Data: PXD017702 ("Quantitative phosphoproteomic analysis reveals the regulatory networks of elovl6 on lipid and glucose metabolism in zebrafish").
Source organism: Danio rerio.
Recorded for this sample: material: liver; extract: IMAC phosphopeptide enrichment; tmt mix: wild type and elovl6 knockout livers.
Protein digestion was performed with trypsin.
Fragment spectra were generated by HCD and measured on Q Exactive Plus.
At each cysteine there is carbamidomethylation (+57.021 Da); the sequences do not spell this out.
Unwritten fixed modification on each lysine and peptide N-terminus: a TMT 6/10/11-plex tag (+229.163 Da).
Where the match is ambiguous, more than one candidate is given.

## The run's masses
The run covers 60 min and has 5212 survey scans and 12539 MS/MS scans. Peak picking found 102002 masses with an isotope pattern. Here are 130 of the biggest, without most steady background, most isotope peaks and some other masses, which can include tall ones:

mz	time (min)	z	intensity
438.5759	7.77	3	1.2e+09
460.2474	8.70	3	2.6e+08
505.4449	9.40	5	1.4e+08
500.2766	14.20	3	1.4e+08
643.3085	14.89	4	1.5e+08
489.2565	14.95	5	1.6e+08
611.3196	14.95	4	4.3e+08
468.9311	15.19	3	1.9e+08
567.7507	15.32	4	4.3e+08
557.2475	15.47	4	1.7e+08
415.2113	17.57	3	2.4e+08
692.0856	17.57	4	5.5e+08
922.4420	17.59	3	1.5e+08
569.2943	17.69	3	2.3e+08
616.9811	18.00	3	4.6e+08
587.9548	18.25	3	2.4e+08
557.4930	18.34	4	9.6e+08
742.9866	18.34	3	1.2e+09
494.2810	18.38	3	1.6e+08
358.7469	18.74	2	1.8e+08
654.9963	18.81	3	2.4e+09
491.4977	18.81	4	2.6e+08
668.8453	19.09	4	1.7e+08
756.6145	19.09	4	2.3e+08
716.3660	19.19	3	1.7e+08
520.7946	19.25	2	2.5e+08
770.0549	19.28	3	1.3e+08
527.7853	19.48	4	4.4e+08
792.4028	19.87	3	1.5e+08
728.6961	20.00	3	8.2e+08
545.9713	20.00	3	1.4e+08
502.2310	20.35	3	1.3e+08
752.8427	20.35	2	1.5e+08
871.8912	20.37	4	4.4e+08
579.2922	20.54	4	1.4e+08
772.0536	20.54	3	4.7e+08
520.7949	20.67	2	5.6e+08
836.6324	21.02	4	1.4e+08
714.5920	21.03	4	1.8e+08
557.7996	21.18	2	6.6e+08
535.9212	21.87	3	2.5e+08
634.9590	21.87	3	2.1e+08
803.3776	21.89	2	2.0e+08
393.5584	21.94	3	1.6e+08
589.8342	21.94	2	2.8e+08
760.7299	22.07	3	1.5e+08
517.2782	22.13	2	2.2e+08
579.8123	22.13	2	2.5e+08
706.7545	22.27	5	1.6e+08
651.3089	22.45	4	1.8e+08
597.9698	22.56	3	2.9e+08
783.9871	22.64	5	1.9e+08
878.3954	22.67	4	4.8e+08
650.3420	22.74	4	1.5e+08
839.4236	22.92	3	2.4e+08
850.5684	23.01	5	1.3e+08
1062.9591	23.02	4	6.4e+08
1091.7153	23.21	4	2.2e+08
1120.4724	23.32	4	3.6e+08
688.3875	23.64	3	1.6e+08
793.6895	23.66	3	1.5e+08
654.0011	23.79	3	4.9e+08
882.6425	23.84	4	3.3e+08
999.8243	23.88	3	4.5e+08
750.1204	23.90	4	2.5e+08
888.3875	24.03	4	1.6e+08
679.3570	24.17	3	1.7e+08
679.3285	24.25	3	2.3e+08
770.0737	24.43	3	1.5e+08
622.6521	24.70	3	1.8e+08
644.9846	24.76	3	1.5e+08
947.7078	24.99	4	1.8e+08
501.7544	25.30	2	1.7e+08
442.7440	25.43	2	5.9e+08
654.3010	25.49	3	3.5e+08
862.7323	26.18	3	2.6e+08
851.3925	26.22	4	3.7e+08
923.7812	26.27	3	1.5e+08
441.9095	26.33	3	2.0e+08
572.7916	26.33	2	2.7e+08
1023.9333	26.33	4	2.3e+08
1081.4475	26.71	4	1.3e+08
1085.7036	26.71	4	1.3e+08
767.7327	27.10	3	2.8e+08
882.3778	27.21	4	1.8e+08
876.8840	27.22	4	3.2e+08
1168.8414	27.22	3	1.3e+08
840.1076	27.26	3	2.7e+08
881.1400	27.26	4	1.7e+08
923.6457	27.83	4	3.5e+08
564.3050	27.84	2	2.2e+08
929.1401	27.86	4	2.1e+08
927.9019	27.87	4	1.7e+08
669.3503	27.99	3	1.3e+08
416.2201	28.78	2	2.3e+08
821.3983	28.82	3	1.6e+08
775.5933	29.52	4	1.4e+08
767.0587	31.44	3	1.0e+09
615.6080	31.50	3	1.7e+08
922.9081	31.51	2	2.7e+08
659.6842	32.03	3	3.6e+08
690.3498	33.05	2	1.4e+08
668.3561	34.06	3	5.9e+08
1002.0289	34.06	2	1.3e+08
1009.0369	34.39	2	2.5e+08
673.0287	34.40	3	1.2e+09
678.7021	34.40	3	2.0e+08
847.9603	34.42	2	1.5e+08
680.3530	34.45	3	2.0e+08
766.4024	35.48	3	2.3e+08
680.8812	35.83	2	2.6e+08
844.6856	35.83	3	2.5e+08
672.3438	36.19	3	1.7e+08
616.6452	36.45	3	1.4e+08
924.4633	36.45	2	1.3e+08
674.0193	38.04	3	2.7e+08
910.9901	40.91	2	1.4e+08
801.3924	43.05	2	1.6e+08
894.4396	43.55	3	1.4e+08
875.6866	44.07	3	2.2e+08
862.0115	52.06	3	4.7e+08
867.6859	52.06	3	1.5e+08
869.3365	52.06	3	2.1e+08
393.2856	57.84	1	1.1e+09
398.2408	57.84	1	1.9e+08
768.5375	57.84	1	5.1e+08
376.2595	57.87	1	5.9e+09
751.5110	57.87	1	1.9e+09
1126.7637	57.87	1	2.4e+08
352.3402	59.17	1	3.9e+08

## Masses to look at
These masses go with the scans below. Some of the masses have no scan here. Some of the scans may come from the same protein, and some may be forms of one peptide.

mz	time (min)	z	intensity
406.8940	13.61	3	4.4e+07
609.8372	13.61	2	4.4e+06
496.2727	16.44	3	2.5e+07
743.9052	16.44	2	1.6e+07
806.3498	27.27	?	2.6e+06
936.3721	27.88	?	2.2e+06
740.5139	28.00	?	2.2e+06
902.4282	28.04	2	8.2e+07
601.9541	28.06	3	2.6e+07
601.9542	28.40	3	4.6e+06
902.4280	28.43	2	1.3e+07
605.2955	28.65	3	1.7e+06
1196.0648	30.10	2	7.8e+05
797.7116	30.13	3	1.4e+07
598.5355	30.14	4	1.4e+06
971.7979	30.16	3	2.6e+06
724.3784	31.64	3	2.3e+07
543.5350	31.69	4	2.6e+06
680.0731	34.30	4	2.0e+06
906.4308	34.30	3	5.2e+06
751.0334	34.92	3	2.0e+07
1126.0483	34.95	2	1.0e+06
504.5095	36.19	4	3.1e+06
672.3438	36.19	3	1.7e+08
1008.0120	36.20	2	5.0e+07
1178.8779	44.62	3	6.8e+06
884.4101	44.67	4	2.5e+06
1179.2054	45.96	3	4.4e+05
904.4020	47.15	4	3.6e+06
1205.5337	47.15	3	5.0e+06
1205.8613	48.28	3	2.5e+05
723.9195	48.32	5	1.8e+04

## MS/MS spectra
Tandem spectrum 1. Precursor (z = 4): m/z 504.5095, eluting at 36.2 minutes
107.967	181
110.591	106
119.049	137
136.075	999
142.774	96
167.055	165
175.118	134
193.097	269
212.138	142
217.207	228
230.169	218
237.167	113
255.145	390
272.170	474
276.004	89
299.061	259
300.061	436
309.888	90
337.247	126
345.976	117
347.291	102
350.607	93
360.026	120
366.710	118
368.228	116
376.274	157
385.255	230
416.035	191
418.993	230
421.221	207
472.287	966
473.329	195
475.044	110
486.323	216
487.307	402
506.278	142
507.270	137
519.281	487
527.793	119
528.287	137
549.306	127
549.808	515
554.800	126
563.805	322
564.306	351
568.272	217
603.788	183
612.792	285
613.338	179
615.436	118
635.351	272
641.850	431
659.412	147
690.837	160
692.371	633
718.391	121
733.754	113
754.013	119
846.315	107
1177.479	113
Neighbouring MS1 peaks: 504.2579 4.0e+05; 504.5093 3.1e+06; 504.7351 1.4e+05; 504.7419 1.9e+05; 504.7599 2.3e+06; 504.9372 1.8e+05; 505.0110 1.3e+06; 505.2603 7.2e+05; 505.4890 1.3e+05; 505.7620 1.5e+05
Potential peptides: {"S[+79.9663]SSRPDLTAVGYSLPR": "toss-up, 50%", "SS[+79.9663]SRPDLTAVGYSLPR": "long shot, 30%", "SSS[+79.9663]RPDLTAVGYSLPR": "long shot, 20%"}
Source protein: Desmoplakin-A (dspa, A0A8M2BID5)
Interpreted peaks (best match): y1 175.12; y2 272.17; y3 385.26; y4 472.29; y5 635.35; y6 692.37; b9++ 612.79; b11++ 690.84; y2-NH3 255.15; y3-NH3 368.23; b6-H3PO4++ 421.22; b8-H3PO4++ 528.29; b8-H2O++ 568.27; b9-H3PO4++ 563.81; b9-H2O++ 603.79; b10-H3PO4++ 613.34; b11-H3PO4++ 641.85; imm Y 136.08; intact tag 230.17; b9-H3PO4++ isotope 564.31

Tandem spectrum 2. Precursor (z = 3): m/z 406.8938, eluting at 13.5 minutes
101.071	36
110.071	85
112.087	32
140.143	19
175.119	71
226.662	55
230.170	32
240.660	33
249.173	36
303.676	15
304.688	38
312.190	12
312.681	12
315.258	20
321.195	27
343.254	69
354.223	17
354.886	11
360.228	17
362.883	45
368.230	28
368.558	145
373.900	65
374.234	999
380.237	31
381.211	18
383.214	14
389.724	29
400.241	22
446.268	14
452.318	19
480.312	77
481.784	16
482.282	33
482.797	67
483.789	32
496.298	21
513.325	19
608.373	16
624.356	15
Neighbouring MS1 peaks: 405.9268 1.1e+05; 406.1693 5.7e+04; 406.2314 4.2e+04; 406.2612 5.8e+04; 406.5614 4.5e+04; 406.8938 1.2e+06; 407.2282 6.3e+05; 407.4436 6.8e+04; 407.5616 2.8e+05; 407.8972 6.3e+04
Potential peptides: {"LHQIS[+79.9663]RR": "very likely, 95%"}
Source protein: Desmoplakin-A (dspa, A0A8M2BID5)
Interpreted peaks: y1 175.12; b1 343.25; b2 480.31; b2++ 240.66; b3 608.37; b3++ 304.69; y3-H3PO4 400.24; y4-H3PO4 513.33; y5-H3PO4++ 321.20; y6-H3PO4++ 389.72; a1 315.26; a2 452.32; prec-H3PO4+++ 374.23; imm Q 101.07; imm H 110.07; imm R-NH3 112.09; intact tag 230.17

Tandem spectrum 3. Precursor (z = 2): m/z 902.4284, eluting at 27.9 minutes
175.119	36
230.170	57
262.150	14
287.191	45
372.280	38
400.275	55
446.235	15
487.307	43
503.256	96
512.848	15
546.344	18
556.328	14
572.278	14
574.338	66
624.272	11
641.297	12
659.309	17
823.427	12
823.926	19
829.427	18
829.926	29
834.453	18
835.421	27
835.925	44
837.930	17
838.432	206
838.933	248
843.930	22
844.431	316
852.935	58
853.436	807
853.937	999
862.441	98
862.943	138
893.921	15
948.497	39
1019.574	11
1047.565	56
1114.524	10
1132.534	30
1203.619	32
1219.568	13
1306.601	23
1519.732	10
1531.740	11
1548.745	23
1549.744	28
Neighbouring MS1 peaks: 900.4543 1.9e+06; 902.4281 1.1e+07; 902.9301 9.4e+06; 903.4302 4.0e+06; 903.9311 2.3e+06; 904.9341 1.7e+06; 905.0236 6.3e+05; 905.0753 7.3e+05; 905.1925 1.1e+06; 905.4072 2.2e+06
Potential peptides: {"GISSPYNVSS[+79.9663]GPSSR": "very likely, 85%", "GISSPYNVS[+79.9663]SGPSSR": "long shot, 15%"}
Source protein: Desmoplakin-A (dspa, A0A8M2BID5)
Interpreted peaks (best match): y1 175.12; y2 262.15; y4 446.24; y5 503.26; b1 287.19; b2 400.28; b3 487.31; b4 574.34; b6 834.45; b7 948.50; b8 1047.57; y6-H3PO4 572.28; y7-H3PO4 659.31; y11-H3PO4 1132.53; y12-H3PO4 1219.57; y13-H3PO4 1306.60; b4-H2O 556.33; b10-H3PO4 1203.62; a2 372.28; a4 546.34; a8 1019.57; prec-H3PO4++ 853.44; intact tag 230.17; prec-H3PO4++ isotope 853.94

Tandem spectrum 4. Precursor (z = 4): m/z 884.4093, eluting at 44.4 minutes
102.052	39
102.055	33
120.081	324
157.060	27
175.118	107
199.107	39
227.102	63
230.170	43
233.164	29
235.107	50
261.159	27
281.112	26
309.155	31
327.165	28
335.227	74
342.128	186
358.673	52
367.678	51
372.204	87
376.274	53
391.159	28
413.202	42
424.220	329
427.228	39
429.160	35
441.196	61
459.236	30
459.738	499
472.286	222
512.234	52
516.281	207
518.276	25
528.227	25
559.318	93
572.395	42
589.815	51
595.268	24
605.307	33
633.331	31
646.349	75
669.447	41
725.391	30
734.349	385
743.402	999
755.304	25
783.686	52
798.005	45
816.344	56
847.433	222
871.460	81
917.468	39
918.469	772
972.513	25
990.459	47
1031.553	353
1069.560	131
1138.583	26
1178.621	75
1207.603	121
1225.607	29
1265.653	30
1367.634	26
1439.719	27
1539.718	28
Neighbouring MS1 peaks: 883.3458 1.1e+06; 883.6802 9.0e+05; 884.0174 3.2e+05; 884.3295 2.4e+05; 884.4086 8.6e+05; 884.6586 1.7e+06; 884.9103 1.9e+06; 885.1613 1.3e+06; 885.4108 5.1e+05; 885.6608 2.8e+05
Potential peptides: {"SNSSELAIFSSSPEDVATCSS[+79.9663]PTQPSSPTVR": "very likely, 85%", "SNSSELAIFSSSPEDVATCS[+79.9663]SPTQPSSPTVR": "long shot, 10%"}
Source protein: Desmoplakin-A (dspa, A0A8M2BID5)
Interpreted peaks (best match): y1 175.12; y4 472.29; y5 559.32; y6 646.35; y7 743.40; y7++ 372.20; y8 871.46; y9 972.51; y10 1069.56; b3 518.28; b4 605.31; b5 734.35; b6 847.43; b7 918.47; b8 1031.55; b9 1178.62; b10 1265.65; b12 1439.72; y7-H2O 725.39; y8-H2O++ 427.23; y11-H3PO4 1138.58; y12-H3PO4 1225.61; PT internal 199.11; PE internal 227.10; IF-CO internal 233.16; FS internal 235.11; IF internal 261.16; PTQ-H2O internal 309.16; PTQ internal 327.17; PED internal 342.13; PTQP internal 424.22; SPED internal 429.16; PEDV internal 441.20; PEDVA internal 512.23; imm E 102.06; imm F 120.08; intact tag 230.17

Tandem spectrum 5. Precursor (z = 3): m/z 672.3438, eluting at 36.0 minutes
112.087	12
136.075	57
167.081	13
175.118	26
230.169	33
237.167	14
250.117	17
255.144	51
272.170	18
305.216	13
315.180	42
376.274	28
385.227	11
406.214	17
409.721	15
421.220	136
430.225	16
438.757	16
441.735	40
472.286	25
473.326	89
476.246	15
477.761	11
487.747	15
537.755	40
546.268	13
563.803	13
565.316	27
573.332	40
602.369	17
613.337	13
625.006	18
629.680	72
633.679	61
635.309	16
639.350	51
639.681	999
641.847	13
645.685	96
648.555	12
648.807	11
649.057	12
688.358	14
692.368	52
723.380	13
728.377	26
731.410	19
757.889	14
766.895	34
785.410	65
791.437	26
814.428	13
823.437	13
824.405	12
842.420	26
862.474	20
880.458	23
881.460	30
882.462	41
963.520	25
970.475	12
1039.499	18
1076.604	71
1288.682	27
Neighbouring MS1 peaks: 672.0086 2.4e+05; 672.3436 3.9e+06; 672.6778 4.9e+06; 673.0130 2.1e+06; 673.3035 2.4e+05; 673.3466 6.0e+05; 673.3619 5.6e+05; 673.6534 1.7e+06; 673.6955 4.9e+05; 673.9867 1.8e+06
Potential peptides: {"S[+79.9663]SSRPDLTAVGYSLPR": "toss-up, 60%", "SS[+79.9663]SRPDLTAVGYSLPR": "long shot, 20%", "SSS[+79.9663]RPDLTAVGYSLPR": "long shot, 15%"}
Source protein: Desmoplakin-A (dspa, A0A8M2BID5)
Interpreted peaks (best match): y1 175.12; y2 272.17; y4 472.29; y6 692.37; y7 791.44; y8 862.47; y9 963.52; y10 1076.60; y12 1288.68; y2-NH3 255.14; b4-H3PO4++ 315.18; b6-H3PO4++ 421.22; b7-H3PO4++ 477.76; b9-H3PO4++ 563.80; b10-H3PO4++ 613.34; b11-H3PO4++ 641.85; b12-H3PO4++ 723.38; b13-H3PO4++ 766.90; b14-H3PO4++ 823.44; prec-H3PO4+++ 639.68; imm R-NH3 112.09; imm Y 136.08; intact tag 230.17

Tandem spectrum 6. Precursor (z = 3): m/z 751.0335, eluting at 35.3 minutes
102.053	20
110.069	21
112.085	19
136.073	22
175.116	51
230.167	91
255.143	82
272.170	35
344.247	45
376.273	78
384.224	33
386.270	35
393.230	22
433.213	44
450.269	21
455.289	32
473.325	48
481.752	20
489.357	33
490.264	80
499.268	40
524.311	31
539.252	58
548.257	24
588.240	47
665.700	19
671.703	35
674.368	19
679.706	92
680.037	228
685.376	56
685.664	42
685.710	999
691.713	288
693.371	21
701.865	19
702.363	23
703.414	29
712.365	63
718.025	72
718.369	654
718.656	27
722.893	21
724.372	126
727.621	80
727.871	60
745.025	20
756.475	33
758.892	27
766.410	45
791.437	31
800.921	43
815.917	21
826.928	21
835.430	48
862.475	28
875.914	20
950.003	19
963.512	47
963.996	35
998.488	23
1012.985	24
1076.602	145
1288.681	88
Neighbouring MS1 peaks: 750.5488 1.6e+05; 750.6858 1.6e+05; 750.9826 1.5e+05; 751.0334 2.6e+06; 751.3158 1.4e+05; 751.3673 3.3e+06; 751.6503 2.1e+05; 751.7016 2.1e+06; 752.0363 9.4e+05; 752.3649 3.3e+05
Potential peptides: {"RS[+79.9663]S[+79.9663]SRPDLTAVGYSLPR": "toss-up, 55%", "RS[+79.9663]SS[+79.9663]RPDLTAVGYSLPR": "toss-up, 40%"}
Source protein: Desmoplakin-A (dspa, A0A8M2BID5)
Interpreted peaks (best match): y1 175.12; y2 272.17; y7 791.44; y8 862.48; y9 963.51; y10 1076.60; y12 1288.68; y13++ 722.89; y14++ 766.41; b1 386.27; b7++ 588.24; y2-NH3 255.14; y15-H3PO4++ 800.92; b2-H3PO4 455.29; b5-H3PO4++ 433.21; b7-H3PO4++ 539.25; prec-H3PO4+++ 718.37; prec-H2O+++ 745.03; imm R-NH3 112.09; imm Y 136.07; intact tag 230.17

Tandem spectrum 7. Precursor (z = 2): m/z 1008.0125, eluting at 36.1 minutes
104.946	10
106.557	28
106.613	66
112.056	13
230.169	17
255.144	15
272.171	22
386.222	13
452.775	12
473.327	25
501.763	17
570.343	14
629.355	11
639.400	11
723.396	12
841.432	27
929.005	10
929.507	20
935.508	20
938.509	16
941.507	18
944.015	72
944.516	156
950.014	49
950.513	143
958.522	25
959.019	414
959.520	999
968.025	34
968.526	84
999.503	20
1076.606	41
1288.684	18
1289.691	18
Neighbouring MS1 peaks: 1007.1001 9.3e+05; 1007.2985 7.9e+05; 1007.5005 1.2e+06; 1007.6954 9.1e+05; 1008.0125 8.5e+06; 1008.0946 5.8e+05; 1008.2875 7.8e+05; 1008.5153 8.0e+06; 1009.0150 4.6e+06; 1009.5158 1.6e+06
Potential peptides: {"S[+79.9663]SSRPDLTAVGYSLPR": "long shot, 35%", "SS[+79.9663]SRPDLTAVGYSLPR": "long shot, 35%", "SSS[+79.9663]RPDLTAVGYSLPR": "long shot, 15%"}
Source protein: Desmoplakin-A (dspa, A0A8M2BID5)
Interpreted peaks (best match): y2 272.17; y10 1076.61; y12 1288.68; y2-NH3 255.14; b2-H3PO4 386.22; b4-H3PO4 629.36; b6-H3PO4 841.43; b12-H3PO4++ 723.40; prec-H3PO4++ 959.02; prec-NH3++ 999.50; intact tag 230.17; y12 isotope 1289.69

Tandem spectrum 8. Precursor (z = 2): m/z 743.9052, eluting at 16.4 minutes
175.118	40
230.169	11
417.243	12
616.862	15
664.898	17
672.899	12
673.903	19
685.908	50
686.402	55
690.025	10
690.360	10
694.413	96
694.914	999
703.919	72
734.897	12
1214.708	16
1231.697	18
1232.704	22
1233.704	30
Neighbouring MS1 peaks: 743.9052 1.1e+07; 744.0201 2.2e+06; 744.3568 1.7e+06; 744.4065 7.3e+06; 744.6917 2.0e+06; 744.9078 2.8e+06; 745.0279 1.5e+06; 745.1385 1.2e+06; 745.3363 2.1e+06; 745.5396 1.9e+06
Potential peptides: {"S[+79.9663]KTQSLER": "toss-up, 45%", "SKTQS[+79.9663]LER": "long shot, 30%", "SKT[+79.9663]QSLER": "long shot, 15%"}
Source protein: Serine/threonine-protein kinase MRCK alpha isoform X1 (cdc42bpaa, A0AC58HQI4)
Interpreted peaks (best match): y1 175.12; y3 417.24; b7-H3PO4 1214.71; prec-H3PO4++ 694.91; prec-H2O++ 734.90; intact tag 230.17

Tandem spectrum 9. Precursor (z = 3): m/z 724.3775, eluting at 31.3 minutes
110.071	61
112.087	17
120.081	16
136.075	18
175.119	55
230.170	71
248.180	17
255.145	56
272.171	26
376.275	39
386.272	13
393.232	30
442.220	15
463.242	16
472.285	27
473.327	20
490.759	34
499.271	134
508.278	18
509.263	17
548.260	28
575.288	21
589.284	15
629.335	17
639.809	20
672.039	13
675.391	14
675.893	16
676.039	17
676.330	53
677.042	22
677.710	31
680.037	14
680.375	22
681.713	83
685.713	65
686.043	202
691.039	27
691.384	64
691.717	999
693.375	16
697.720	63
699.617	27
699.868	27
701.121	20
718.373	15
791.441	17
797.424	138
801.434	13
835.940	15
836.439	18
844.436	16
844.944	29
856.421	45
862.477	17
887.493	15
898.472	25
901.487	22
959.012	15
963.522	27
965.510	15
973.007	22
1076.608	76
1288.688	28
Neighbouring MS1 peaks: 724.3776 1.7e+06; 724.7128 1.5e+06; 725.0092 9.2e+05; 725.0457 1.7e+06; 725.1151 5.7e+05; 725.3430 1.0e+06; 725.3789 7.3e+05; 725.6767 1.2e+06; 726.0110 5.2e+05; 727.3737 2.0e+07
Potential peptides: {"RS[+79.9663]SSRPDLTAVGYSLPR": "toss-up, 45%", "RSS[+79.9663]SRPDLTAVGYSLPR": "long shot, 30%", "RSSS[+79.9663]RPDLTAVGYSLPR": "long shot, 20%"}
Source protein: Desmoplakin-A (dspa, A0A8M2BID5)
Interpreted peaks (best match): y1 175.12; y2 272.17; y4 472.29; y7 791.44; y8 862.48; y9 963.52; y10 1076.61; y12 1288.69; b1 386.27; b5++ 442.22; b7++ 548.26; y2-NH3 255.15; y16-H3PO4++ 844.44; b5-H3PO4++ 393.23; b7-H3PO4++ 499.27; b11-H3PO4++ 691.38; b13-H3PO4++ 801.43; b14-H3PO4++ 844.94; b15-H3PO4++ 901.49; prec-H3PO4+++ 691.72; prec-H2O+++ 718.37; imm R-NH3 112.09; imm Y 136.08; intact tag 230.17

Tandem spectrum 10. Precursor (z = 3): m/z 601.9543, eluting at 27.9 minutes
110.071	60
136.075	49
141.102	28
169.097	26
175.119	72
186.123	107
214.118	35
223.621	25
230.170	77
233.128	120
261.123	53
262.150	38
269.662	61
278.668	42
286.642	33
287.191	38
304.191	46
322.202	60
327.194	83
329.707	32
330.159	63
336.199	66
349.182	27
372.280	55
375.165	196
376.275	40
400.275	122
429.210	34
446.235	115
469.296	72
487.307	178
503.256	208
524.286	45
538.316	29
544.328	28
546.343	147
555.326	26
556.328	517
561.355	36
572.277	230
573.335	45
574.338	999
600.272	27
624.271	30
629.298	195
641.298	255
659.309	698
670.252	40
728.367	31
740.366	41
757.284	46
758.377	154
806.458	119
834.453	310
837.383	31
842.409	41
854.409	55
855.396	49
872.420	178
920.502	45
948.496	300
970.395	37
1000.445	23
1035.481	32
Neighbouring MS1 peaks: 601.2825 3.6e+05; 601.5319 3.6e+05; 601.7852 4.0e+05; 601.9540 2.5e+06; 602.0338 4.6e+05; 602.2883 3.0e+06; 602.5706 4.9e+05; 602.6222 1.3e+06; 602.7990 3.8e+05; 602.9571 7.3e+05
The same neutral mass as scan 3, in a different charge state and at about the same time. Recurring here: scan 3's b3, b4, b6, b7, y1, y2, y4 and y5.
Potential peptides: {"GISSPYNVSS[+79.9663]GPSSR": "near certain, 99%"}
Source protein: Desmoplakin-A (dspa, A0A8M2BID5)
Interpreted peaks: y1 175.12; y2 262.15; y3 349.18; y4 446.24; y4++ 223.62; y5 503.26; y6 670.25; y7 757.28; y9 970.40; b1 287.19; b2 400.28; b3 487.31; b4 574.34; b6 834.45; b7 948.50; y4-NH3 429.21; y6-H3PO4 572.28; y6-H3PO4++ 286.64; y7-H3PO4 659.31; y7-H3PO4++ 330.16; y8-H3PO4 758.38; y9-H3PO4 872.42; y10-H3PO4 1035.48; b3-H2O 469.30; b4-H2O 556.33; a2 372.28; a4 546.34; a6 806.46; a7 920.50; NV-CO internal 186.12; NV internal 214.12; PY-CO internal 233.13; PY internal 261.12; PYN internal 375.17; imm Y 136.08; intact tag 230.17

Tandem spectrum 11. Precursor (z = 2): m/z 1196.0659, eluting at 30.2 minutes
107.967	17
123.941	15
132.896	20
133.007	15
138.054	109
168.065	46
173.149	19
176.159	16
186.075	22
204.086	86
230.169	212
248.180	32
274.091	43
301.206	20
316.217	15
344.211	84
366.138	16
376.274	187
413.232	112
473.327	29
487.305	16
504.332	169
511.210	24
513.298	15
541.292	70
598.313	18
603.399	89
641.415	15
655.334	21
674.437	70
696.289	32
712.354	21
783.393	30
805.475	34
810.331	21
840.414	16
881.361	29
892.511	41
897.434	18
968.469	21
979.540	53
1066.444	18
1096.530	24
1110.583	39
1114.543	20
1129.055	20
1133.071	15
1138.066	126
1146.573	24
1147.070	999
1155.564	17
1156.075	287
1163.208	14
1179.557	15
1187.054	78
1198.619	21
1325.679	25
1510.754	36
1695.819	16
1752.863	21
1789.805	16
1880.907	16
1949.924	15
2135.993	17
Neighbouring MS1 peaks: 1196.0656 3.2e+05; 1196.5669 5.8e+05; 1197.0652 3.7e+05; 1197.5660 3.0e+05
Potential peptides: {"NS[+79.9663]QGGGAGGAQSMSSMAVQK": "near certain, 99%"}
Source protein: Desmoplakin-A (dspa, A0A8M2BID5)
Interpreted peaks: y1 376.27; y2 504.33; y3 603.40; y4 674.44; y5 805.48; y6 892.51; y7 979.54; y8 1110.58; y10 1325.68; y13 1510.75; y16 1695.82; y17 1752.86; y18 1880.91; b1 344.21; b2 511.21; b4 696.29; b6 810.33; b7 881.36; b10 1066.44; y2-NH3 487.31; y19-H3PO4 1949.92; b2-H3PO4 413.23; b3-H3PO4 541.29; b4-H3PO4 598.31; b5-H3PO4 655.33; b6-H3PO4 712.35; b7-H3PO4 783.39; b8-H3PO4 840.41; b9-H3PO4 897.43; b10-H3PO4 968.47; b11-H3PO4 1096.53; b18-H3PO4 1789.81; a1 316.22; prec-H3PO4++ 1147.07; prec-H2O++ 1187.05; intact tag 230.17

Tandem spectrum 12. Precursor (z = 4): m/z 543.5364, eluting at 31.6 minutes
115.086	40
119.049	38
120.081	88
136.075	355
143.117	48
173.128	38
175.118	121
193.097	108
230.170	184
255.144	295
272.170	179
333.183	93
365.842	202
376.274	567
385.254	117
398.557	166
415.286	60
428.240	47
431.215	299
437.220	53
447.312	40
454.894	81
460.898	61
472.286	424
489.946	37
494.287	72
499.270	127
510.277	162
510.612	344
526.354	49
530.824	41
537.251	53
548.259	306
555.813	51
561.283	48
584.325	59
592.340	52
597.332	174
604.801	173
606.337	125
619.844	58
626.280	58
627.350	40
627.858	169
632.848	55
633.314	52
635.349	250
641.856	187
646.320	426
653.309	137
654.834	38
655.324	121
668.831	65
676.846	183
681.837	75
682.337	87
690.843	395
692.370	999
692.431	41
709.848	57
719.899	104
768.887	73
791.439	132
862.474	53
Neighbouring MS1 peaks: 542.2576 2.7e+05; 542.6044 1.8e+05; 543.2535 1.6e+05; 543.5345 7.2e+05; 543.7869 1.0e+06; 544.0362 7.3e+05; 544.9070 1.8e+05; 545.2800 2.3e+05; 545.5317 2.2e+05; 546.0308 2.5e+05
Potential peptides: {"RSSS[+79.9663]RPDLTAVGYSLPR": "long shot, 35%", "RS[+79.9663]SSRPDLTAVGYSLPR": "long shot, 30%", "RSS[+79.9663]SRPDLTAVGYSLPR": "long shot, 30%"}
Source protein: Desmoplakin-A (dspa, A0A8M2BID5)
Interpreted peaks (best match): y1 175.12; y2 272.17; y3 385.25; y4 472.29; y5 635.35; y6 692.37; y7 791.44; y8 862.47; b7++ 548.26; b7+++ 365.84; b8++ 604.80; b9++ 655.32; b9+++ 437.22; b10++ 690.84; b10+++ 460.90; b12++ 768.89; y2-NH3 255.14; b7-H3PO4++ 499.27; b8-H3PO4++ 555.81; b9-H3PO4++ 606.34; b9-H2O++ 646.32; b10-H3PO4++ 641.86; b10-H2O++ 681.84; b12-H3PO4++ 719.90; imm Y 136.08; intact tag 230.17; b10-H2O++ isotope 682.34

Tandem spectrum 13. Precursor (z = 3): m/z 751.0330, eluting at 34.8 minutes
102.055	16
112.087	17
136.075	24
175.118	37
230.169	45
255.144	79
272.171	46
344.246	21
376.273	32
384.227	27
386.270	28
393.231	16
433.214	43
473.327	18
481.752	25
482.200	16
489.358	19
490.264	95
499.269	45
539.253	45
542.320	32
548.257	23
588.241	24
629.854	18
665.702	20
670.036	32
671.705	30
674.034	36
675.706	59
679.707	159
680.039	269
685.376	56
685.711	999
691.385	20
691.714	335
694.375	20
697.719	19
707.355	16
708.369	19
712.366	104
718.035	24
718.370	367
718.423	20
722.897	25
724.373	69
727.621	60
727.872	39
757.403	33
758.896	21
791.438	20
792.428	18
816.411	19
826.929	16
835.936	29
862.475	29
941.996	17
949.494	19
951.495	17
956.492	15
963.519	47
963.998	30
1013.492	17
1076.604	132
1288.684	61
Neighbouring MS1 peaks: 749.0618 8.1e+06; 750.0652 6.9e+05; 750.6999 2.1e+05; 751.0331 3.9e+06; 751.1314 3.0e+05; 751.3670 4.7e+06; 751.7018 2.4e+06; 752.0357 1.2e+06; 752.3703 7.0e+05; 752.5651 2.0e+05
Potential peptides: {"RS[+79.9663]SS[+79.9663]RPDLTAVGYSLPR": "toss-up, 45%", "RSS[+79.9663]S[+79.9663]RPDLTAVGYSLPR": "toss-up, 45%", "RS[+79.9663]S[+79.9663]SRPDLTAVGYSLPR": "long shot, 5%"}
Source protein: Desmoplakin-A (dspa, A0A8M2BID5)
Interpreted peaks (best match): y1 175.12; y2 272.17; y7 791.44; y8 862.48; y9 963.52; y10 1076.60; y12 1288.68; y13++ 722.90; b1 386.27; b5++ 482.20; b7++ 588.24; y2-NH3 255.14; y14-H3PO4++ 757.40; b3-H3PO4 542.32; b5-H3PO4++ 433.21; b7-H3PO4++ 539.25; prec-H3PO4+++ 718.37; imm R-NH3 112.09; imm Y 136.08; intact tag 230.17

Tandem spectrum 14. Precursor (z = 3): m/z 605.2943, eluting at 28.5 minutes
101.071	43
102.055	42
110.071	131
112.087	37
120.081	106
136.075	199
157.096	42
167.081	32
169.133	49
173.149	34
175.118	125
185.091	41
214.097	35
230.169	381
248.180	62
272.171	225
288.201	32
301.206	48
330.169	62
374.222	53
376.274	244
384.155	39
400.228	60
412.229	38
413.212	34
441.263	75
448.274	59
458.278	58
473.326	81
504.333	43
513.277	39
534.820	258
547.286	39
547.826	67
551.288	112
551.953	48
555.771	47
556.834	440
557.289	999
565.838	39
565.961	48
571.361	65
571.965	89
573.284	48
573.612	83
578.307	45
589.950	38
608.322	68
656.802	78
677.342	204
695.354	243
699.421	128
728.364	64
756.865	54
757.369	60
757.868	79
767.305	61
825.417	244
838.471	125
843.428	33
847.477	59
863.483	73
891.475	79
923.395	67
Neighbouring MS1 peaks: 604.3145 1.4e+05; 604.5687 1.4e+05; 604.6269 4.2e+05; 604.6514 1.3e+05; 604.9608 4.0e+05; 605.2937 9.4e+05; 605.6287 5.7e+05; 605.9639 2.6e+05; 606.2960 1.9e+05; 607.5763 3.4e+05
Potential peptides: {"SGFSSPVPSQTAS[+79.9663]PR": "very likely, 90%", "SGFSSPVPSQT[+79.9663]ASPR": "long shot, 5%"}
Source protein: Nuclear factor 1 (nfia, A0A8M3AM79)
Interpreted peaks (best match): y1 175.12; y2 272.17; y8 923.40; b2 374.22; b4 608.32; b5 695.35; b7 891.48; y4-H3PO4 412.23; y5-H3PO4 513.28; y7-H3PO4 728.36; y8-H3PO4 825.42; y8-H3PO4++ 413.21; b5-H2O 677.34; a7 863.48; imm Q 101.07; imm R-NH3 112.09; imm F 120.08; intact tag 230.17

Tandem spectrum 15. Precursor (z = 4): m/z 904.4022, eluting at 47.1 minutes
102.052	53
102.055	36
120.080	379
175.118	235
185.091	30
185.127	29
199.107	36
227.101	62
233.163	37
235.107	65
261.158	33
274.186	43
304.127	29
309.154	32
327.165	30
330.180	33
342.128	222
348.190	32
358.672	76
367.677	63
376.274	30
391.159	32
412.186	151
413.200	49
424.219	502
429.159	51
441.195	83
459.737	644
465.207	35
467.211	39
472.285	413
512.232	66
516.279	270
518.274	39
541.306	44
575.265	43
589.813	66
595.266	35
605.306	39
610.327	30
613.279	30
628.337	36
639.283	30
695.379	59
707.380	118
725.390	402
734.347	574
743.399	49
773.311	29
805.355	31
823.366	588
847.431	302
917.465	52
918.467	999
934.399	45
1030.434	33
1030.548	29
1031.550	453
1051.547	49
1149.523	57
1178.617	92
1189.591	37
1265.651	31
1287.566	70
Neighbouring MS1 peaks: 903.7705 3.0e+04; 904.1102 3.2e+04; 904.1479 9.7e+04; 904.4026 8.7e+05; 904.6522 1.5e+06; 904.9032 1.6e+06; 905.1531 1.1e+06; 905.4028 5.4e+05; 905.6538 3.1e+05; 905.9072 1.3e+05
Potential peptides: {"SNSSELAIFSSS[+79.9663]PEDVATCSSPTQPSS[+79.9663]PTVR": "toss-up, 40%", "SNSSELAIFSSSPEDVATCSS[+79.9663]PTQPSS[+79.9663]PTVR": "long shot, 30%", "SNSSELAIFSS[+79.9663]SPEDVATCSSPTQPSS[+79.9663]PTVR": "long shot, 10%", "SNSSELAIFSSSPEDVATCS[+79.9663]SPTQPSS[+79.9663]PTVR": "long shot, 10%"}
Source protein: Desmoplakin-A (dspa, A0A8M2BID5)
Interpreted peaks (best match): y1 175.12; y2 274.19; y4 472.29; y5 639.28; y7 823.37; y7++ 412.19; y10 1149.52; y10++ 575.27; b3 518.27; b4 605.31; b5 734.35; b6 847.43; b7 918.47; b8 1031.55; b9 1178.62; b10 1265.65; y5-H3PO4 541.31; y6-H3PO4 628.34; y7-H3PO4 725.39; y7-H2O 805.36; y8-NH3 934.40; y8-H2O++ 467.21; y10-H3PO4 1051.55; SP internal 185.09; LA internal 185.13; PT internal 199.11; PE internal 227.10; IF-CO internal 233.16; FS internal 235.11; IF internal 261.16; PTQ-H2O internal 309.15; PTQ internal 327.17; IFS-H2O internal 330.18; PED internal 342.13; IFS internal 348.19; PTQP internal 424.22; PEDV internal 441.20; PEDVA internal 512.23; PEDVAT internal 613.28; imm E 102.06; imm F 120.08

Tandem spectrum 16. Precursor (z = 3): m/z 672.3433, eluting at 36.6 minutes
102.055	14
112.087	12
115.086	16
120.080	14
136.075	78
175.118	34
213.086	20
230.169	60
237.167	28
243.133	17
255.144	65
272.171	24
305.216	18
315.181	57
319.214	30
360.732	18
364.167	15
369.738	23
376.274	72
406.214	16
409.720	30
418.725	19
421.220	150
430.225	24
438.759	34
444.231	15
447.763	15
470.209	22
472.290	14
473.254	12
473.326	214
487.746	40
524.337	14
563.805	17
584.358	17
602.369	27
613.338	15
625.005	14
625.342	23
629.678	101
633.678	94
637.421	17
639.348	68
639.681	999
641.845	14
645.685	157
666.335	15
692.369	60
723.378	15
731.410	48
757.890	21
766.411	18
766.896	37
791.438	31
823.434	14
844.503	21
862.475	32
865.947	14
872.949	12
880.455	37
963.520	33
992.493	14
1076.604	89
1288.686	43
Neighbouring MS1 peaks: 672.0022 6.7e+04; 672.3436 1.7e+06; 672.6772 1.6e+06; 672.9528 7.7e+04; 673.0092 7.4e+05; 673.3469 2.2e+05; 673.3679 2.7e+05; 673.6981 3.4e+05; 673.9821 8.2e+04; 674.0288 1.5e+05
Potential peptides: {"S[+79.9663]SSRPDLTAVGYSLPR": "toss-up, 55%", "SS[+79.9663]SRPDLTAVGYSLPR": "long shot, 35%", "SSS[+79.9663]RPDLTAVGYSLPR": "long shot, 5%"}
Source protein: Desmoplakin-A (dspa, A0A8M2BID5)
Interpreted peaks (best match): y1 175.12; y2 272.17; y4 472.29; y6 692.37; y7 791.44; y8 862.48; y9 963.52; y10 1076.60; y12 1288.69; y14++ 766.41; b4++ 364.17; b6++ 470.21; y2-NH3 255.14; b3-H3PO4 473.25; b4-H3PO4++ 315.18; b6-H3PO4++ 421.22; b9-H3PO4++ 563.81; b10-H3PO4++ 613.34; b11-H3PO4++ 641.85; b12-H3PO4++ 723.38; b13-H3PO4++ 766.90; b14-H3PO4++ 823.43; prec-H3PO4+++ 639.68; prec-H2O+++ 666.34; PD internal 213.09; imm R-NH3 112.09; imm Y 136.08; intact tag 230.17

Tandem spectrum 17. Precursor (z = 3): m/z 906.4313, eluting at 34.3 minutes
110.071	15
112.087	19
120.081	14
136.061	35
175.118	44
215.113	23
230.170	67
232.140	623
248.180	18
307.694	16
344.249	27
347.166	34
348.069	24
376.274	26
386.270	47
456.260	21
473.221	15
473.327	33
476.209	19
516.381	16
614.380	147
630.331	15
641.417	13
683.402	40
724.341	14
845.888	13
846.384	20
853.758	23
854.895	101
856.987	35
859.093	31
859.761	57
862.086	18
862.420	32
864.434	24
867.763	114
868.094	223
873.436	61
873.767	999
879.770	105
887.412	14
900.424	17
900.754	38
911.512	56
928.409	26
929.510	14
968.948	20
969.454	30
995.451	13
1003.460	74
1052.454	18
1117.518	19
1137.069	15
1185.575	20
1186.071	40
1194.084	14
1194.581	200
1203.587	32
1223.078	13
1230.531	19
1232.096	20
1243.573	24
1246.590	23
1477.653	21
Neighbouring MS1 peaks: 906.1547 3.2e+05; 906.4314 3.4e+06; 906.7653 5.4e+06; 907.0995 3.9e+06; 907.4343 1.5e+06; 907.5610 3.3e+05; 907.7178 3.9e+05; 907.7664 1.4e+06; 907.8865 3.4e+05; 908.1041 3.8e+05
Potential peptides: {"RIDS[+79.9663]IDNFSLSNTPSREEDGR": "near certain, 99%"}
Source protein: Serine/threonine-protein kinase MRCK alpha isoform X1 (cdc42bpaa, A0AC58HQI4)
Interpreted peaks: y1 175.12; y2 232.14; y3 347.17; y4 476.21; y8++ 473.22; y13++ 724.34; y15++ 854.90; y17++ 968.95; y18++ 1052.45; b1 386.27; b3 614.38; b3++ 307.69; b19++ 1243.57; y2-NH3 215.11; y8-NH3 928.41; y11-NH3 1230.53; y15-H2O++ 845.89; y15-NH3++ 846.38; y18-H3PO4++ 1003.46; y20-H3PO4++ 1117.52; b4-H3PO4 683.40; b6-H3PO4 911.51; b6-H3PO4++ 456.26; b9-H3PO4++ 630.33; b18-H3PO4++ 1137.07; b19-H3PO4++ 1194.58; prec-H3PO4+++ 873.77; prec-H2O+++ 900.42; prec-NH3+++ 900.75; imm R-NH3 112.09; imm F 120.08; intact tag 230.17; y17++ isotope 969.45

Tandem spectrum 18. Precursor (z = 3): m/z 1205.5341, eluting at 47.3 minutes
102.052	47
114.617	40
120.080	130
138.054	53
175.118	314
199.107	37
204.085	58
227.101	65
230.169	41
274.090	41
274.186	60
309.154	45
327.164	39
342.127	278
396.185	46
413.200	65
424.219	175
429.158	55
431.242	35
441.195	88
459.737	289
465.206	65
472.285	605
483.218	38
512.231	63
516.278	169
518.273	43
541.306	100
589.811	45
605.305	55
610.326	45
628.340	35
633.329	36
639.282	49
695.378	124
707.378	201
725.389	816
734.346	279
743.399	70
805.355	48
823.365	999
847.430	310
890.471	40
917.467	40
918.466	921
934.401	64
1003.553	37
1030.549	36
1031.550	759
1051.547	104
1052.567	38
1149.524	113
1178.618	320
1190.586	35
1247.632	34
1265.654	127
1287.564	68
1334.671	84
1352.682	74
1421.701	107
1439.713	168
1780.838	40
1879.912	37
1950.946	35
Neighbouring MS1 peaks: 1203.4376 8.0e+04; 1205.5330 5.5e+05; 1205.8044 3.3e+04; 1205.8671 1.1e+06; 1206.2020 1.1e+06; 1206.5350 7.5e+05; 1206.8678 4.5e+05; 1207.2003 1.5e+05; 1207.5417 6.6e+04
Relative to scan 4, the neutral mass is about 79.97 Da heavier. The peaks in common include that scan's b6, b7, b8, b9, b10, b12, y1 and y4. Shifted by that mass: scan 4's y5 to 639.28, y7 to 823.37, y10 to 1149.52.
Potential peptides: {"SNSSELAIFSSSPEDVATCSS[+79.9663]PTQPSS[+79.9663]PTVR": "likely, 75%", "SNSSELAIFSSSPEDVATCS[+79.9663]SPTQPSS[+79.9663]PTVR": "long shot, 20%"}
Source protein: Desmoplakin-A (dspa, A0A8M2BID5)
Interpreted peaks (best match): y1 175.12; y2 274.19; y4 472.29; y5 639.28; y7 823.37; y10 1149.52; b2 431.24; b3 518.27; b4 605.31; b5 734.35; b6 847.43; b7 918.47; b8 1031.55; b9 1178.62; b10 1265.65; b11 1352.68; b12 1439.71; b15 1780.84; b16 1879.91; b17 1950.95; y5-H3PO4 541.31; y6-H3PO4 628.34; y7-H3PO4 725.39; y7-H2O 805.36; y8-NH3 934.40; y10-H3PO4 1051.55; b10-H2O 1247.63; b11-H2O 1334.67; b12-H2O 1421.70; a7 890.47; a8 1003.55; PT internal 199.11; PE internal 227.10; PTQ-H2O internal 309.15; PTQ internal 327.16; PED internal 342.13; PTQP internal 424.22; SPED internal 429.16; PEDV internal 441.20; PEDVA internal 512.23; imm F 120.08; intact tag 230.17

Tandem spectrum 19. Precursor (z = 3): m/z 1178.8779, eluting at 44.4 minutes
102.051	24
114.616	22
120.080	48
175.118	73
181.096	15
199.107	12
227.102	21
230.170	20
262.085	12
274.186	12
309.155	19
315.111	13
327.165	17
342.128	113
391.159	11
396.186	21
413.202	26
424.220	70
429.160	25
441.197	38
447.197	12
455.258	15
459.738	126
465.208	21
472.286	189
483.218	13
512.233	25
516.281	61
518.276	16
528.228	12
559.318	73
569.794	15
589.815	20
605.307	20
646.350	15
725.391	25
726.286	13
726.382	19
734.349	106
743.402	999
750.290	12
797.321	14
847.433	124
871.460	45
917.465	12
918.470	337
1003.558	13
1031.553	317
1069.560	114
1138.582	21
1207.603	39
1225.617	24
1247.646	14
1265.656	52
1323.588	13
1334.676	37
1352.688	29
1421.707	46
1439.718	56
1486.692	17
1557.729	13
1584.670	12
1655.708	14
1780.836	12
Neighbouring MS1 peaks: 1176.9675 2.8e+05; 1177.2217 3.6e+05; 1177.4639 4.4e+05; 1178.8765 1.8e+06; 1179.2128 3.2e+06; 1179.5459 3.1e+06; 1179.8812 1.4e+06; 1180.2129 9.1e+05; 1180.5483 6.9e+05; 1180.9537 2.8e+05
The same neutral mass as scan 4, at another charge and at about the same time. The peaks in common include that scan's b12, y1, y4, y5, y6, y7, y8 and y10.
Potential peptides: {"SNSSELAIFSSSPEDVATCSS[+79.9663]PTQPSSPTVR": "very likely, 95%"}
Source protein: Desmoplakin-A (dspa, A0A8M2BID5)
Interpreted peaks: y1 175.12; y2 274.19; y4 472.29; y5 559.32; y6 646.35; y7 743.40; y8 871.46; y10 1069.56; y12 1323.59; y14 1584.67; y15 1655.71; b3 518.28; b4 605.31; b5 734.35; b6 847.43; b7 918.47; b8 1031.55; b10 1265.66; b11 1352.69; b12 1439.72; b15 1780.84; y4-NH3 455.26; y7-H2O 725.39; y7-NH3 726.38; y11-H3PO4 1138.58; y11-H3PO4++ 569.79; y12-H3PO4 1225.62; y14-H3PO4 1486.69; y15-H3PO4 1557.73; b10-H2O 1247.65; b11-H2O 1334.68; b12-H2O 1421.71; a8 1003.56; PT-H2O internal 181.10; PT internal 199.11; PE internal 227.10; TC internal 262.09; PTQ-H2O internal 309.16; PTQ internal 327.17; PED internal 342.13; PTQP internal 424.22; SPED internal 429.16; PEDV internal 441.20; PEDVA internal 512.23; imm F 120.08; intact tag 230.17

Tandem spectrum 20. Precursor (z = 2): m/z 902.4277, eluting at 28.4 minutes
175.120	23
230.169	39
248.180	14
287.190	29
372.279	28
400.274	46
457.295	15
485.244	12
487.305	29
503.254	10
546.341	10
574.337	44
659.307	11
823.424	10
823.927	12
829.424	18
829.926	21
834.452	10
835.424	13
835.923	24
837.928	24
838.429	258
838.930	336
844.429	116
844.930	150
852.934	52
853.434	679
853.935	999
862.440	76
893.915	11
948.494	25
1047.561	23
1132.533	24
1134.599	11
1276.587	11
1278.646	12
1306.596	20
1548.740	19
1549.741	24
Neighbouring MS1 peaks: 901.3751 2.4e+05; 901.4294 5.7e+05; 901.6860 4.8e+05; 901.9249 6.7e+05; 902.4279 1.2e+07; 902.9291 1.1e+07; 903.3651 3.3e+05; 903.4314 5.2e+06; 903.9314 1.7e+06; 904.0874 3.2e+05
Potential peptides: {"GISSPYNVSSGPS[+79.9663]SR": "toss-up, 45%", "GISSPYNVSSGPSS[+79.9663]R": "long shot, 35%", "GISSPYNVSS[+79.9663]GPSSR": "long shot, 15%"}
Source protein: Desmoplakin-A (dspa, A0A8M2BID5)
Interpreted peaks (best match): y1 175.12; b1 287.19; b2 400.27; b3 487.31; b4 574.34; b6 834.45; b7 948.49; b8 1047.56; b9 1134.60; b11 1278.65; y5-H3PO4 485.24; y7-H3PO4 659.31; y11-H3PO4 1132.53; y13-H3PO4 1306.60; a2 372.28; a4 546.34; prec-H3PO4++ 853.43; prec-NH3++ 893.92; intact tag 230.17; prec-H3PO4++ isotope 853.94

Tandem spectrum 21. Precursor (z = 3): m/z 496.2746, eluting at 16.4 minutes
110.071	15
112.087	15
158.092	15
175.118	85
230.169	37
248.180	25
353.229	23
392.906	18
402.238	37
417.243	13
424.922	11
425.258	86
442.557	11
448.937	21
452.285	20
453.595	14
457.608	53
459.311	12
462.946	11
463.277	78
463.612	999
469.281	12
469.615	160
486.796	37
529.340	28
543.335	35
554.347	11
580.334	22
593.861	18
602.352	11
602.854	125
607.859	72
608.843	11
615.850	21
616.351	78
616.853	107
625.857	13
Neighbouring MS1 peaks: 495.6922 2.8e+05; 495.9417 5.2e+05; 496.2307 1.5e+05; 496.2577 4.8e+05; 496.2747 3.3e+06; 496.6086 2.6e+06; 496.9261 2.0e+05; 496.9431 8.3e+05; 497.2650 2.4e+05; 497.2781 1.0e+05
Potential peptides: {"SKTQS[+79.9663]LER": "likely, 80%", "S[+79.9663]KTQSLER": "long shot, 5%"}
Source protein: Serine/threonine-protein kinase MRCK alpha isoform X1 (cdc42bpaa, A0AC58HQI4)
Interpreted peaks (best match): y1 175.12; y3 417.24; b4++ 452.29; y1-NH3 158.09; b5-H3PO4++ 486.80; b6-H3PO4++ 543.34; b7-H3PO4++ 607.86; prec-H3PO4+++ 463.61; KT internal 459.31; imm R-NH3 112.09; intact tag 230.17

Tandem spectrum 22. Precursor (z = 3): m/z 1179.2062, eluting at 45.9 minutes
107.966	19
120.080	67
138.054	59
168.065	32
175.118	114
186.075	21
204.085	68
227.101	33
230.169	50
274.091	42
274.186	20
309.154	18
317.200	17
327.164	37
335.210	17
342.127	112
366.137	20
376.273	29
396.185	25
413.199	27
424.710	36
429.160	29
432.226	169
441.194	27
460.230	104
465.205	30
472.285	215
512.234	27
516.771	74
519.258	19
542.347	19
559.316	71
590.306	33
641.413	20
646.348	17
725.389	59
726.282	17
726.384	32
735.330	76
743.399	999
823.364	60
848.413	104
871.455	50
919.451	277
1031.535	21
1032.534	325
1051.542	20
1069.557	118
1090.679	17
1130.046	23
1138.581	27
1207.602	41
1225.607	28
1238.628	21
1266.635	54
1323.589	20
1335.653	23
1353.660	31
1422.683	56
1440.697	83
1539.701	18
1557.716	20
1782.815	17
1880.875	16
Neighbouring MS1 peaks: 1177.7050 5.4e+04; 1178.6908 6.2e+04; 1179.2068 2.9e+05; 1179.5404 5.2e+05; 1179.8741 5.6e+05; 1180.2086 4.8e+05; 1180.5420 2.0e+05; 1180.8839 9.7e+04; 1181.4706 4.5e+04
Relative to scan 19, this peptide measures about 0.98 Da heavier. Shared peaks include scan 19's y2, y4, y5, y6, y7, y8, y10 and y12. Shifted by that mass: that scan's b3 to 519.26, b5 to 735.33, b6 to 848.41, b7 to 919.45, b8 to 1032.53.
Potential peptides: {"SN[+0.9840]SSELAIFSSSPEDVATCS[+79.9663]SPTQPSSPTVR": "very likely, 90%"}
Source protein: Desmoplakin-A (dspa, A0A8M2BID5)
Interpreted peaks: y1 175.12; y2 274.19; y4 472.29; y5 559.32; y6 646.35; y7 743.40; y8 871.46; y10 1069.56; y12 1323.59; b1 317.20; b2 432.23; b3 519.26; b5 735.33; b6 848.41; b7 919.45; b8 1032.53; b10 1266.64; b11 1353.66; b12 1440.70; b16 1880.88; y7-H2O 725.39; y10-H2O 1051.54; y11-H2O 1138.58; y12-H3PO4 1225.61; y15-H3PO4 1557.72; b11-H2O 1335.65; b12-H2O 1422.68; PE internal 227.10; PTQ-H2O internal 309.15; PTQ internal 327.16; PED internal 342.13; SPED internal 429.16; PEDV internal 441.19; PEDVA internal 512.23; imm F 120.08; intact tag 230.17

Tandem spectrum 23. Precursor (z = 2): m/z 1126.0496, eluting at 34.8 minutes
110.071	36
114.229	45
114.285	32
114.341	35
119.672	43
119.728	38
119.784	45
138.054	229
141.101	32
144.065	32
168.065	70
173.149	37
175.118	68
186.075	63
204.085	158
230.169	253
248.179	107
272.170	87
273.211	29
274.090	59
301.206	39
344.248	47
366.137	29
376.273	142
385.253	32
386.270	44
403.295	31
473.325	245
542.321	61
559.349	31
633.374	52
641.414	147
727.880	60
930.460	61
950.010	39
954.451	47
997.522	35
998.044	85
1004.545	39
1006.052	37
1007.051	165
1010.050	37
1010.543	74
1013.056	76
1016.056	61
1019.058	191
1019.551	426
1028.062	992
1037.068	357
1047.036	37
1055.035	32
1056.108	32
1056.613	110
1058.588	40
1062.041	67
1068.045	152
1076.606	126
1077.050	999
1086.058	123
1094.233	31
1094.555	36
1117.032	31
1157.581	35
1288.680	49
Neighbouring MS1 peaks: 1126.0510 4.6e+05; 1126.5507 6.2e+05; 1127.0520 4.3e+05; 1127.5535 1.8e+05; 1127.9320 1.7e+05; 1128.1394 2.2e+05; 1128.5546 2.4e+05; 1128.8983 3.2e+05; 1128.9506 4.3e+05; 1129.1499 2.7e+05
Potential peptides: {"RSS[+79.9663]S[+79.9663]RPDLTAVGYSLPR": "toss-up, 40%", "RS[+79.9663]SS[+79.9663]RPDLTAVGYSLPR": "long shot, 30%", "RS[+79.9663]S[+79.9663]SRPDLTAVGYSLPR": "long shot, 5%"}
Source protein: Desmoplakin-A (dspa, A0A8M2BID5), if the peptide is right
Interpreted peaks (best match): y1 175.12; y2 272.17; y3 385.25; y10 1076.61; y12 1288.68; b1 386.27; y10-H2O 1058.59; b3-H3PO4 542.32; prec-H3PO4++ 1077.05; prec-H2O++ 1117.03; intact tag 230.17

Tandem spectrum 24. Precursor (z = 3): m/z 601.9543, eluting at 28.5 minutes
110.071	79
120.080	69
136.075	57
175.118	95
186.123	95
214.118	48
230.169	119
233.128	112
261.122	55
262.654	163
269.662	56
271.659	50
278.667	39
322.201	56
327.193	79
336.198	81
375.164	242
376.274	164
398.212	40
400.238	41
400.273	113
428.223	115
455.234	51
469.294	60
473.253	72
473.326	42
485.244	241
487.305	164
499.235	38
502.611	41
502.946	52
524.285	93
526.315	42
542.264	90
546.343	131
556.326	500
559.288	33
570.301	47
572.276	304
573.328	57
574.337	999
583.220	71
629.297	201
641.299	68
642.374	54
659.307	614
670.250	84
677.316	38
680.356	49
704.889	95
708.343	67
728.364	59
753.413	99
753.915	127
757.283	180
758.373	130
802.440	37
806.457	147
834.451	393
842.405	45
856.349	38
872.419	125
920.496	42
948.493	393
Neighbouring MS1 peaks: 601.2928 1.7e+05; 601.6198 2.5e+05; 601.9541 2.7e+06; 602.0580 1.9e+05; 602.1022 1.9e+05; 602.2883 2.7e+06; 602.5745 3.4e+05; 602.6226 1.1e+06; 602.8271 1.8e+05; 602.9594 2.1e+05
Same precursor as scan 10. A modification may sit on another residue here, which would move the fragments between the two sites. Shared peaks include that scan's b2, b3, b4, b6, b7, y1, y6 and y7.
Potential peptides: {"GISSPYNVSSGPS[+79.9663]SR": "toss-up, 50%", "GISSPYNVSSGPSS[+79.9663]R": "toss-up, 50%"}
Source protein: Desmoplakin-A (dspa, A0A8M2BID5)
Interpreted peaks (best match): y1 175.12; y5 583.22; y6 670.25; y7 757.28; y8 856.35; b2 400.27; b3 487.31; b4 574.34; b6 834.45; b7 948.49; y4-H3PO4 428.22; y5-H3PO4 485.24; y6-H3PO4 572.28; y7-H3PO4 659.31; y8-H3PO4 758.37; y9-H3PO4 872.42; b3-H2O 469.29; b4-H2O 556.33; a4 546.34; a6 806.46; a7 920.50; NV-CO internal 186.12; NV internal 214.12; PY-CO internal 233.13; PY internal 261.12; PYN internal 375.16; imm Y 136.08; intact tag 230.17

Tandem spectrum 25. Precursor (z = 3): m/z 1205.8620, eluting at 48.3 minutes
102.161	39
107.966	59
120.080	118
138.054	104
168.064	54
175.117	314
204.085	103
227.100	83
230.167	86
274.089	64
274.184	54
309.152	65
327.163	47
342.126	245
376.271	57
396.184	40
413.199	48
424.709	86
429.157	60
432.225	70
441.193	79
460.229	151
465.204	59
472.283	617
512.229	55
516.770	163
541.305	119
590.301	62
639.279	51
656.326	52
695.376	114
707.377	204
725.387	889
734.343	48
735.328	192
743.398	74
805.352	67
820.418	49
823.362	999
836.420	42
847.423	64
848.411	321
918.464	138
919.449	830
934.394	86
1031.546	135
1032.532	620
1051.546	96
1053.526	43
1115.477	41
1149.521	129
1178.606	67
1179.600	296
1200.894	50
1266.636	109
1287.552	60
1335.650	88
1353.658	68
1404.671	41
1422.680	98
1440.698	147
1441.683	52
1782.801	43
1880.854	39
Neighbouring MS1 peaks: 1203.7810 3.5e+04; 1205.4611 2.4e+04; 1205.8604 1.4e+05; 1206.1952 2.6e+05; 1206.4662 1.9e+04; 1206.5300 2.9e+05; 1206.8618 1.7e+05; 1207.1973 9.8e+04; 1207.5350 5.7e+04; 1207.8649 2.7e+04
Against scan 22, this peptide measures about 79.97 Da heavier. Recurring here: scan 22's b7, b8, b10, b11, b12, y1, y2 and y4. Shifted by that mass: that scan's y5 to 639.28, y7 to 823.36, y10 to 1149.52.
Potential peptides: {"SN[+0.9840]SSELAIFSSSPEDVAT[+79.9663]CSSPTQPSS[+79.9663]PTVR": "very likely, 90%"}
Source protein: Desmoplakin-A (dspa, A0A8M2BID5)
Interpreted peaks: y1 175.12; y2 274.18; y4 472.28; y5 639.28; y7 823.36; y10 1149.52; b2 432.23; b5 735.33; b6 848.41; b7 919.45; b8 1032.53; b9 1179.60; b10 1266.64; b11 1353.66; b12 1440.70; y5-H3PO4 541.31; y7-H3PO4 725.39; y7-H2O 805.35; y8-NH3 934.39; y10-H3PO4 1051.55; b11-H2O 1335.65; b12-H2O 1422.68; a6 820.42; PE internal 227.10; PTQ-H2O internal 309.15; PTQ internal 327.16; PED internal 342.13; SPED internal 429.16; PEDV internal 441.19; PEDVA internal 512.23; imm F 120.08; intact tag 230.17

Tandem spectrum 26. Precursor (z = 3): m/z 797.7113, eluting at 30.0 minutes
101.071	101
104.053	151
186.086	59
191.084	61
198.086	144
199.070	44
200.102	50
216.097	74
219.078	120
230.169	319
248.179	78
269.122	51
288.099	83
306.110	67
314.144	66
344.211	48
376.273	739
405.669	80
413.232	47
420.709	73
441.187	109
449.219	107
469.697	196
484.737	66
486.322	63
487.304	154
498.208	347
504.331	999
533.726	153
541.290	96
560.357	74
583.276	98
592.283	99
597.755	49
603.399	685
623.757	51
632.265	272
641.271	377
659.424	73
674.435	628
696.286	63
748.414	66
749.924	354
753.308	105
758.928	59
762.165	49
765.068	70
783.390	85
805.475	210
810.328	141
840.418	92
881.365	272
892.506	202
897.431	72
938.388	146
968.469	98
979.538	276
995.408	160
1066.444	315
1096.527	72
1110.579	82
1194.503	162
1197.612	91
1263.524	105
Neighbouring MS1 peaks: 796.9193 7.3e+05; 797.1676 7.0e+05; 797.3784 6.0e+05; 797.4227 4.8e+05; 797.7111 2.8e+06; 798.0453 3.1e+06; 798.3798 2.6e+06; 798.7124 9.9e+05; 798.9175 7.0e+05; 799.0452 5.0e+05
The same neutral mass as scan 11, in a different charge state and at about the same time. Shared peaks include that scan's y1, y2, y3, y4, y5, y6, y7 and y8.
Potential peptides: {"NS[+79.9663]QGGGAGGAQSMSSMAVQK": "near certain, 99%"}
Source protein: Desmoplakin-A (dspa, A0A8M2BID5)
Interpreted peaks: y1 376.27; y2 504.33; y3 603.40; y4 674.44; y5 805.48; y6 892.51; y7 979.54; y8 1110.58; y9 1197.61; b1 344.21; b4 696.29; b5 753.31; b6 810.33; b7 881.37; b8 938.39; b9 995.41; b10 1066.44; b11 1194.50; y2-H2O 486.32; y2-NH3 487.30; b2-H3PO4 413.23; b3-H3PO4 541.29; b7-H3PO4 783.39; b8-H3PO4 840.42; b9-H3PO4 897.43; b10-H3PO4 968.47; b11-H3PO4 1096.53; b12-H2O 1263.52; QG internal 186.09; SM-CO internal 191.08; QS-H2O internal 198.09; AQ internal 200.10; QS internal 216.10; SM internal 219.08; SMS-H2O internal 288.10; SMS internal 306.11; GGAQ internal 314.14; imm Q 101.07; imm M 104.05; intact tag 230.17

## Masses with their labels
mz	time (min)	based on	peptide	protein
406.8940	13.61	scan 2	LHQIS[+79.9663]RR	dspa
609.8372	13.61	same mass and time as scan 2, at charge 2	LHQIS[+79.9663]RR	dspa
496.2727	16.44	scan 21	SKTQS[+79.9663]LER (site uncertain)	cdc42bpaa
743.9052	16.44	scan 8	S[+79.9663]KTQSLER (site uncertain)	cdc42bpaa
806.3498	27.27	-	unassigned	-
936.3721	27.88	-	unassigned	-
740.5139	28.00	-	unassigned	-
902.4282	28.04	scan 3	GISSPYNVSS[+79.9663]GPSSR (site uncertain)	dspa
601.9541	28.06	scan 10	GISSPYNVSS[+79.9663]GPSSR	dspa
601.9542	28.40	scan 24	GISSPYNVSSGPS[+79.9663]SR (site uncertain)	dspa
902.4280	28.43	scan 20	GISSPYNVSSGPS[+79.9663]SR (site uncertain)	dspa
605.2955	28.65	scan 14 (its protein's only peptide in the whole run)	SGFSSPVPSQTAS[+79.9663]PR (site uncertain)	nfia (rests on one peptide)
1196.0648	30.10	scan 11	NS[+79.9663]QGGGAGGAQSMSSMAVQK	dspa
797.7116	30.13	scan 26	NS[+79.9663]QGGGAGGAQSMSSMAVQK	dspa
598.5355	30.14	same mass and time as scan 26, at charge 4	NS[+79.9663]QGGGAGGAQSMSSMAVQK	dspa
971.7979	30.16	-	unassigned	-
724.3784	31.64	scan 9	RS[+79.9663]SSRPDLTAVGYSLPR (site uncertain)	dspa
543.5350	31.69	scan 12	RSSS[+79.9663]RPDLTAVGYSLPR (site uncertain)	dspa
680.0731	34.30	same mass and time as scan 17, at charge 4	RIDS[+79.9663]IDNFSLSNTPSREEDGR	cdc42bpaa
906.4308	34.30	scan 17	RIDS[+79.9663]IDNFSLSNTPSREEDGR	cdc42bpaa
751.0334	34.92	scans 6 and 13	RS[+79.9663]S[+79.9663]SRPDLTAVGYSLPR (site uncertain)	dspa
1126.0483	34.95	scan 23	RSS[+79.9663]S[+79.9663]RPDLTAVGYSLPR (only a guess)	dspa, if the peptide is right
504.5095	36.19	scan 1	S[+79.9663]SSRPDLTAVGYSLPR (site uncertain)	dspa
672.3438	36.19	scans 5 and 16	S[+79.9663]SSRPDLTAVGYSLPR (site uncertain)	dspa
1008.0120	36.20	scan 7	S[+79.9663]SSRPDLTAVGYSLPR (site uncertain)	dspa
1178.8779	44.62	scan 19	SNSSELAIFSSSPEDVATCSS[+79.9663]PTQPSSPTVR	dspa
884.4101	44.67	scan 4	SNSSELAIFSSSPEDVATCSS[+79.9663]PTQPSSPTVR (site uncertain)	dspa
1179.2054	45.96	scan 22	SN[+0.9840]SSELAIFSSSPEDVATCS[+79.9663]SPTQPSSPTVR	dspa
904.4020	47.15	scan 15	SNSSELAIFSSS[+79.9663]PEDVATCSSPTQPSS[+79.9663]PTVR (site uncertain)	dspa
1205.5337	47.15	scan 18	SNSSELAIFSSSPEDVATCSS[+79.9663]PTQPSS[+79.9663]PTVR (site uncertain)	dspa
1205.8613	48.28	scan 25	SN[+0.9840]SSELAIFSSSPEDVAT[+79.9663]CSSPTQPSS[+79.9663]PTVR	dspa
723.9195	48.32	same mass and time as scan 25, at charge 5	SN[+0.9840]SSELAIFSSSPEDVAT[+79.9663]CSSPTQPSS[+79.9663]PTVR	dspa

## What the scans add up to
- Scans 1, 2, 3, 4, 5, 6, 7, 9, 10, 11, 12, 13, 15, 16, 18, 19, 20, 22, 24, 25 and 26: 6 peptides of Desmoplakin-A (dspa, A0A8M2BID5). These scans cover residues 10-32, 64-83, 1763-1793 and 2009-2023 of its 2059 residues. Scan 23 may belong here too.
- Scans 8, 17 and 21: 2 peptides of Serine/threonine-protein kinase MRCK alpha isoform X1 (cdc42bpaa, A0AC58HQI4). These scans cover residues 978-998 and 1842-1849 of its 1857 residues.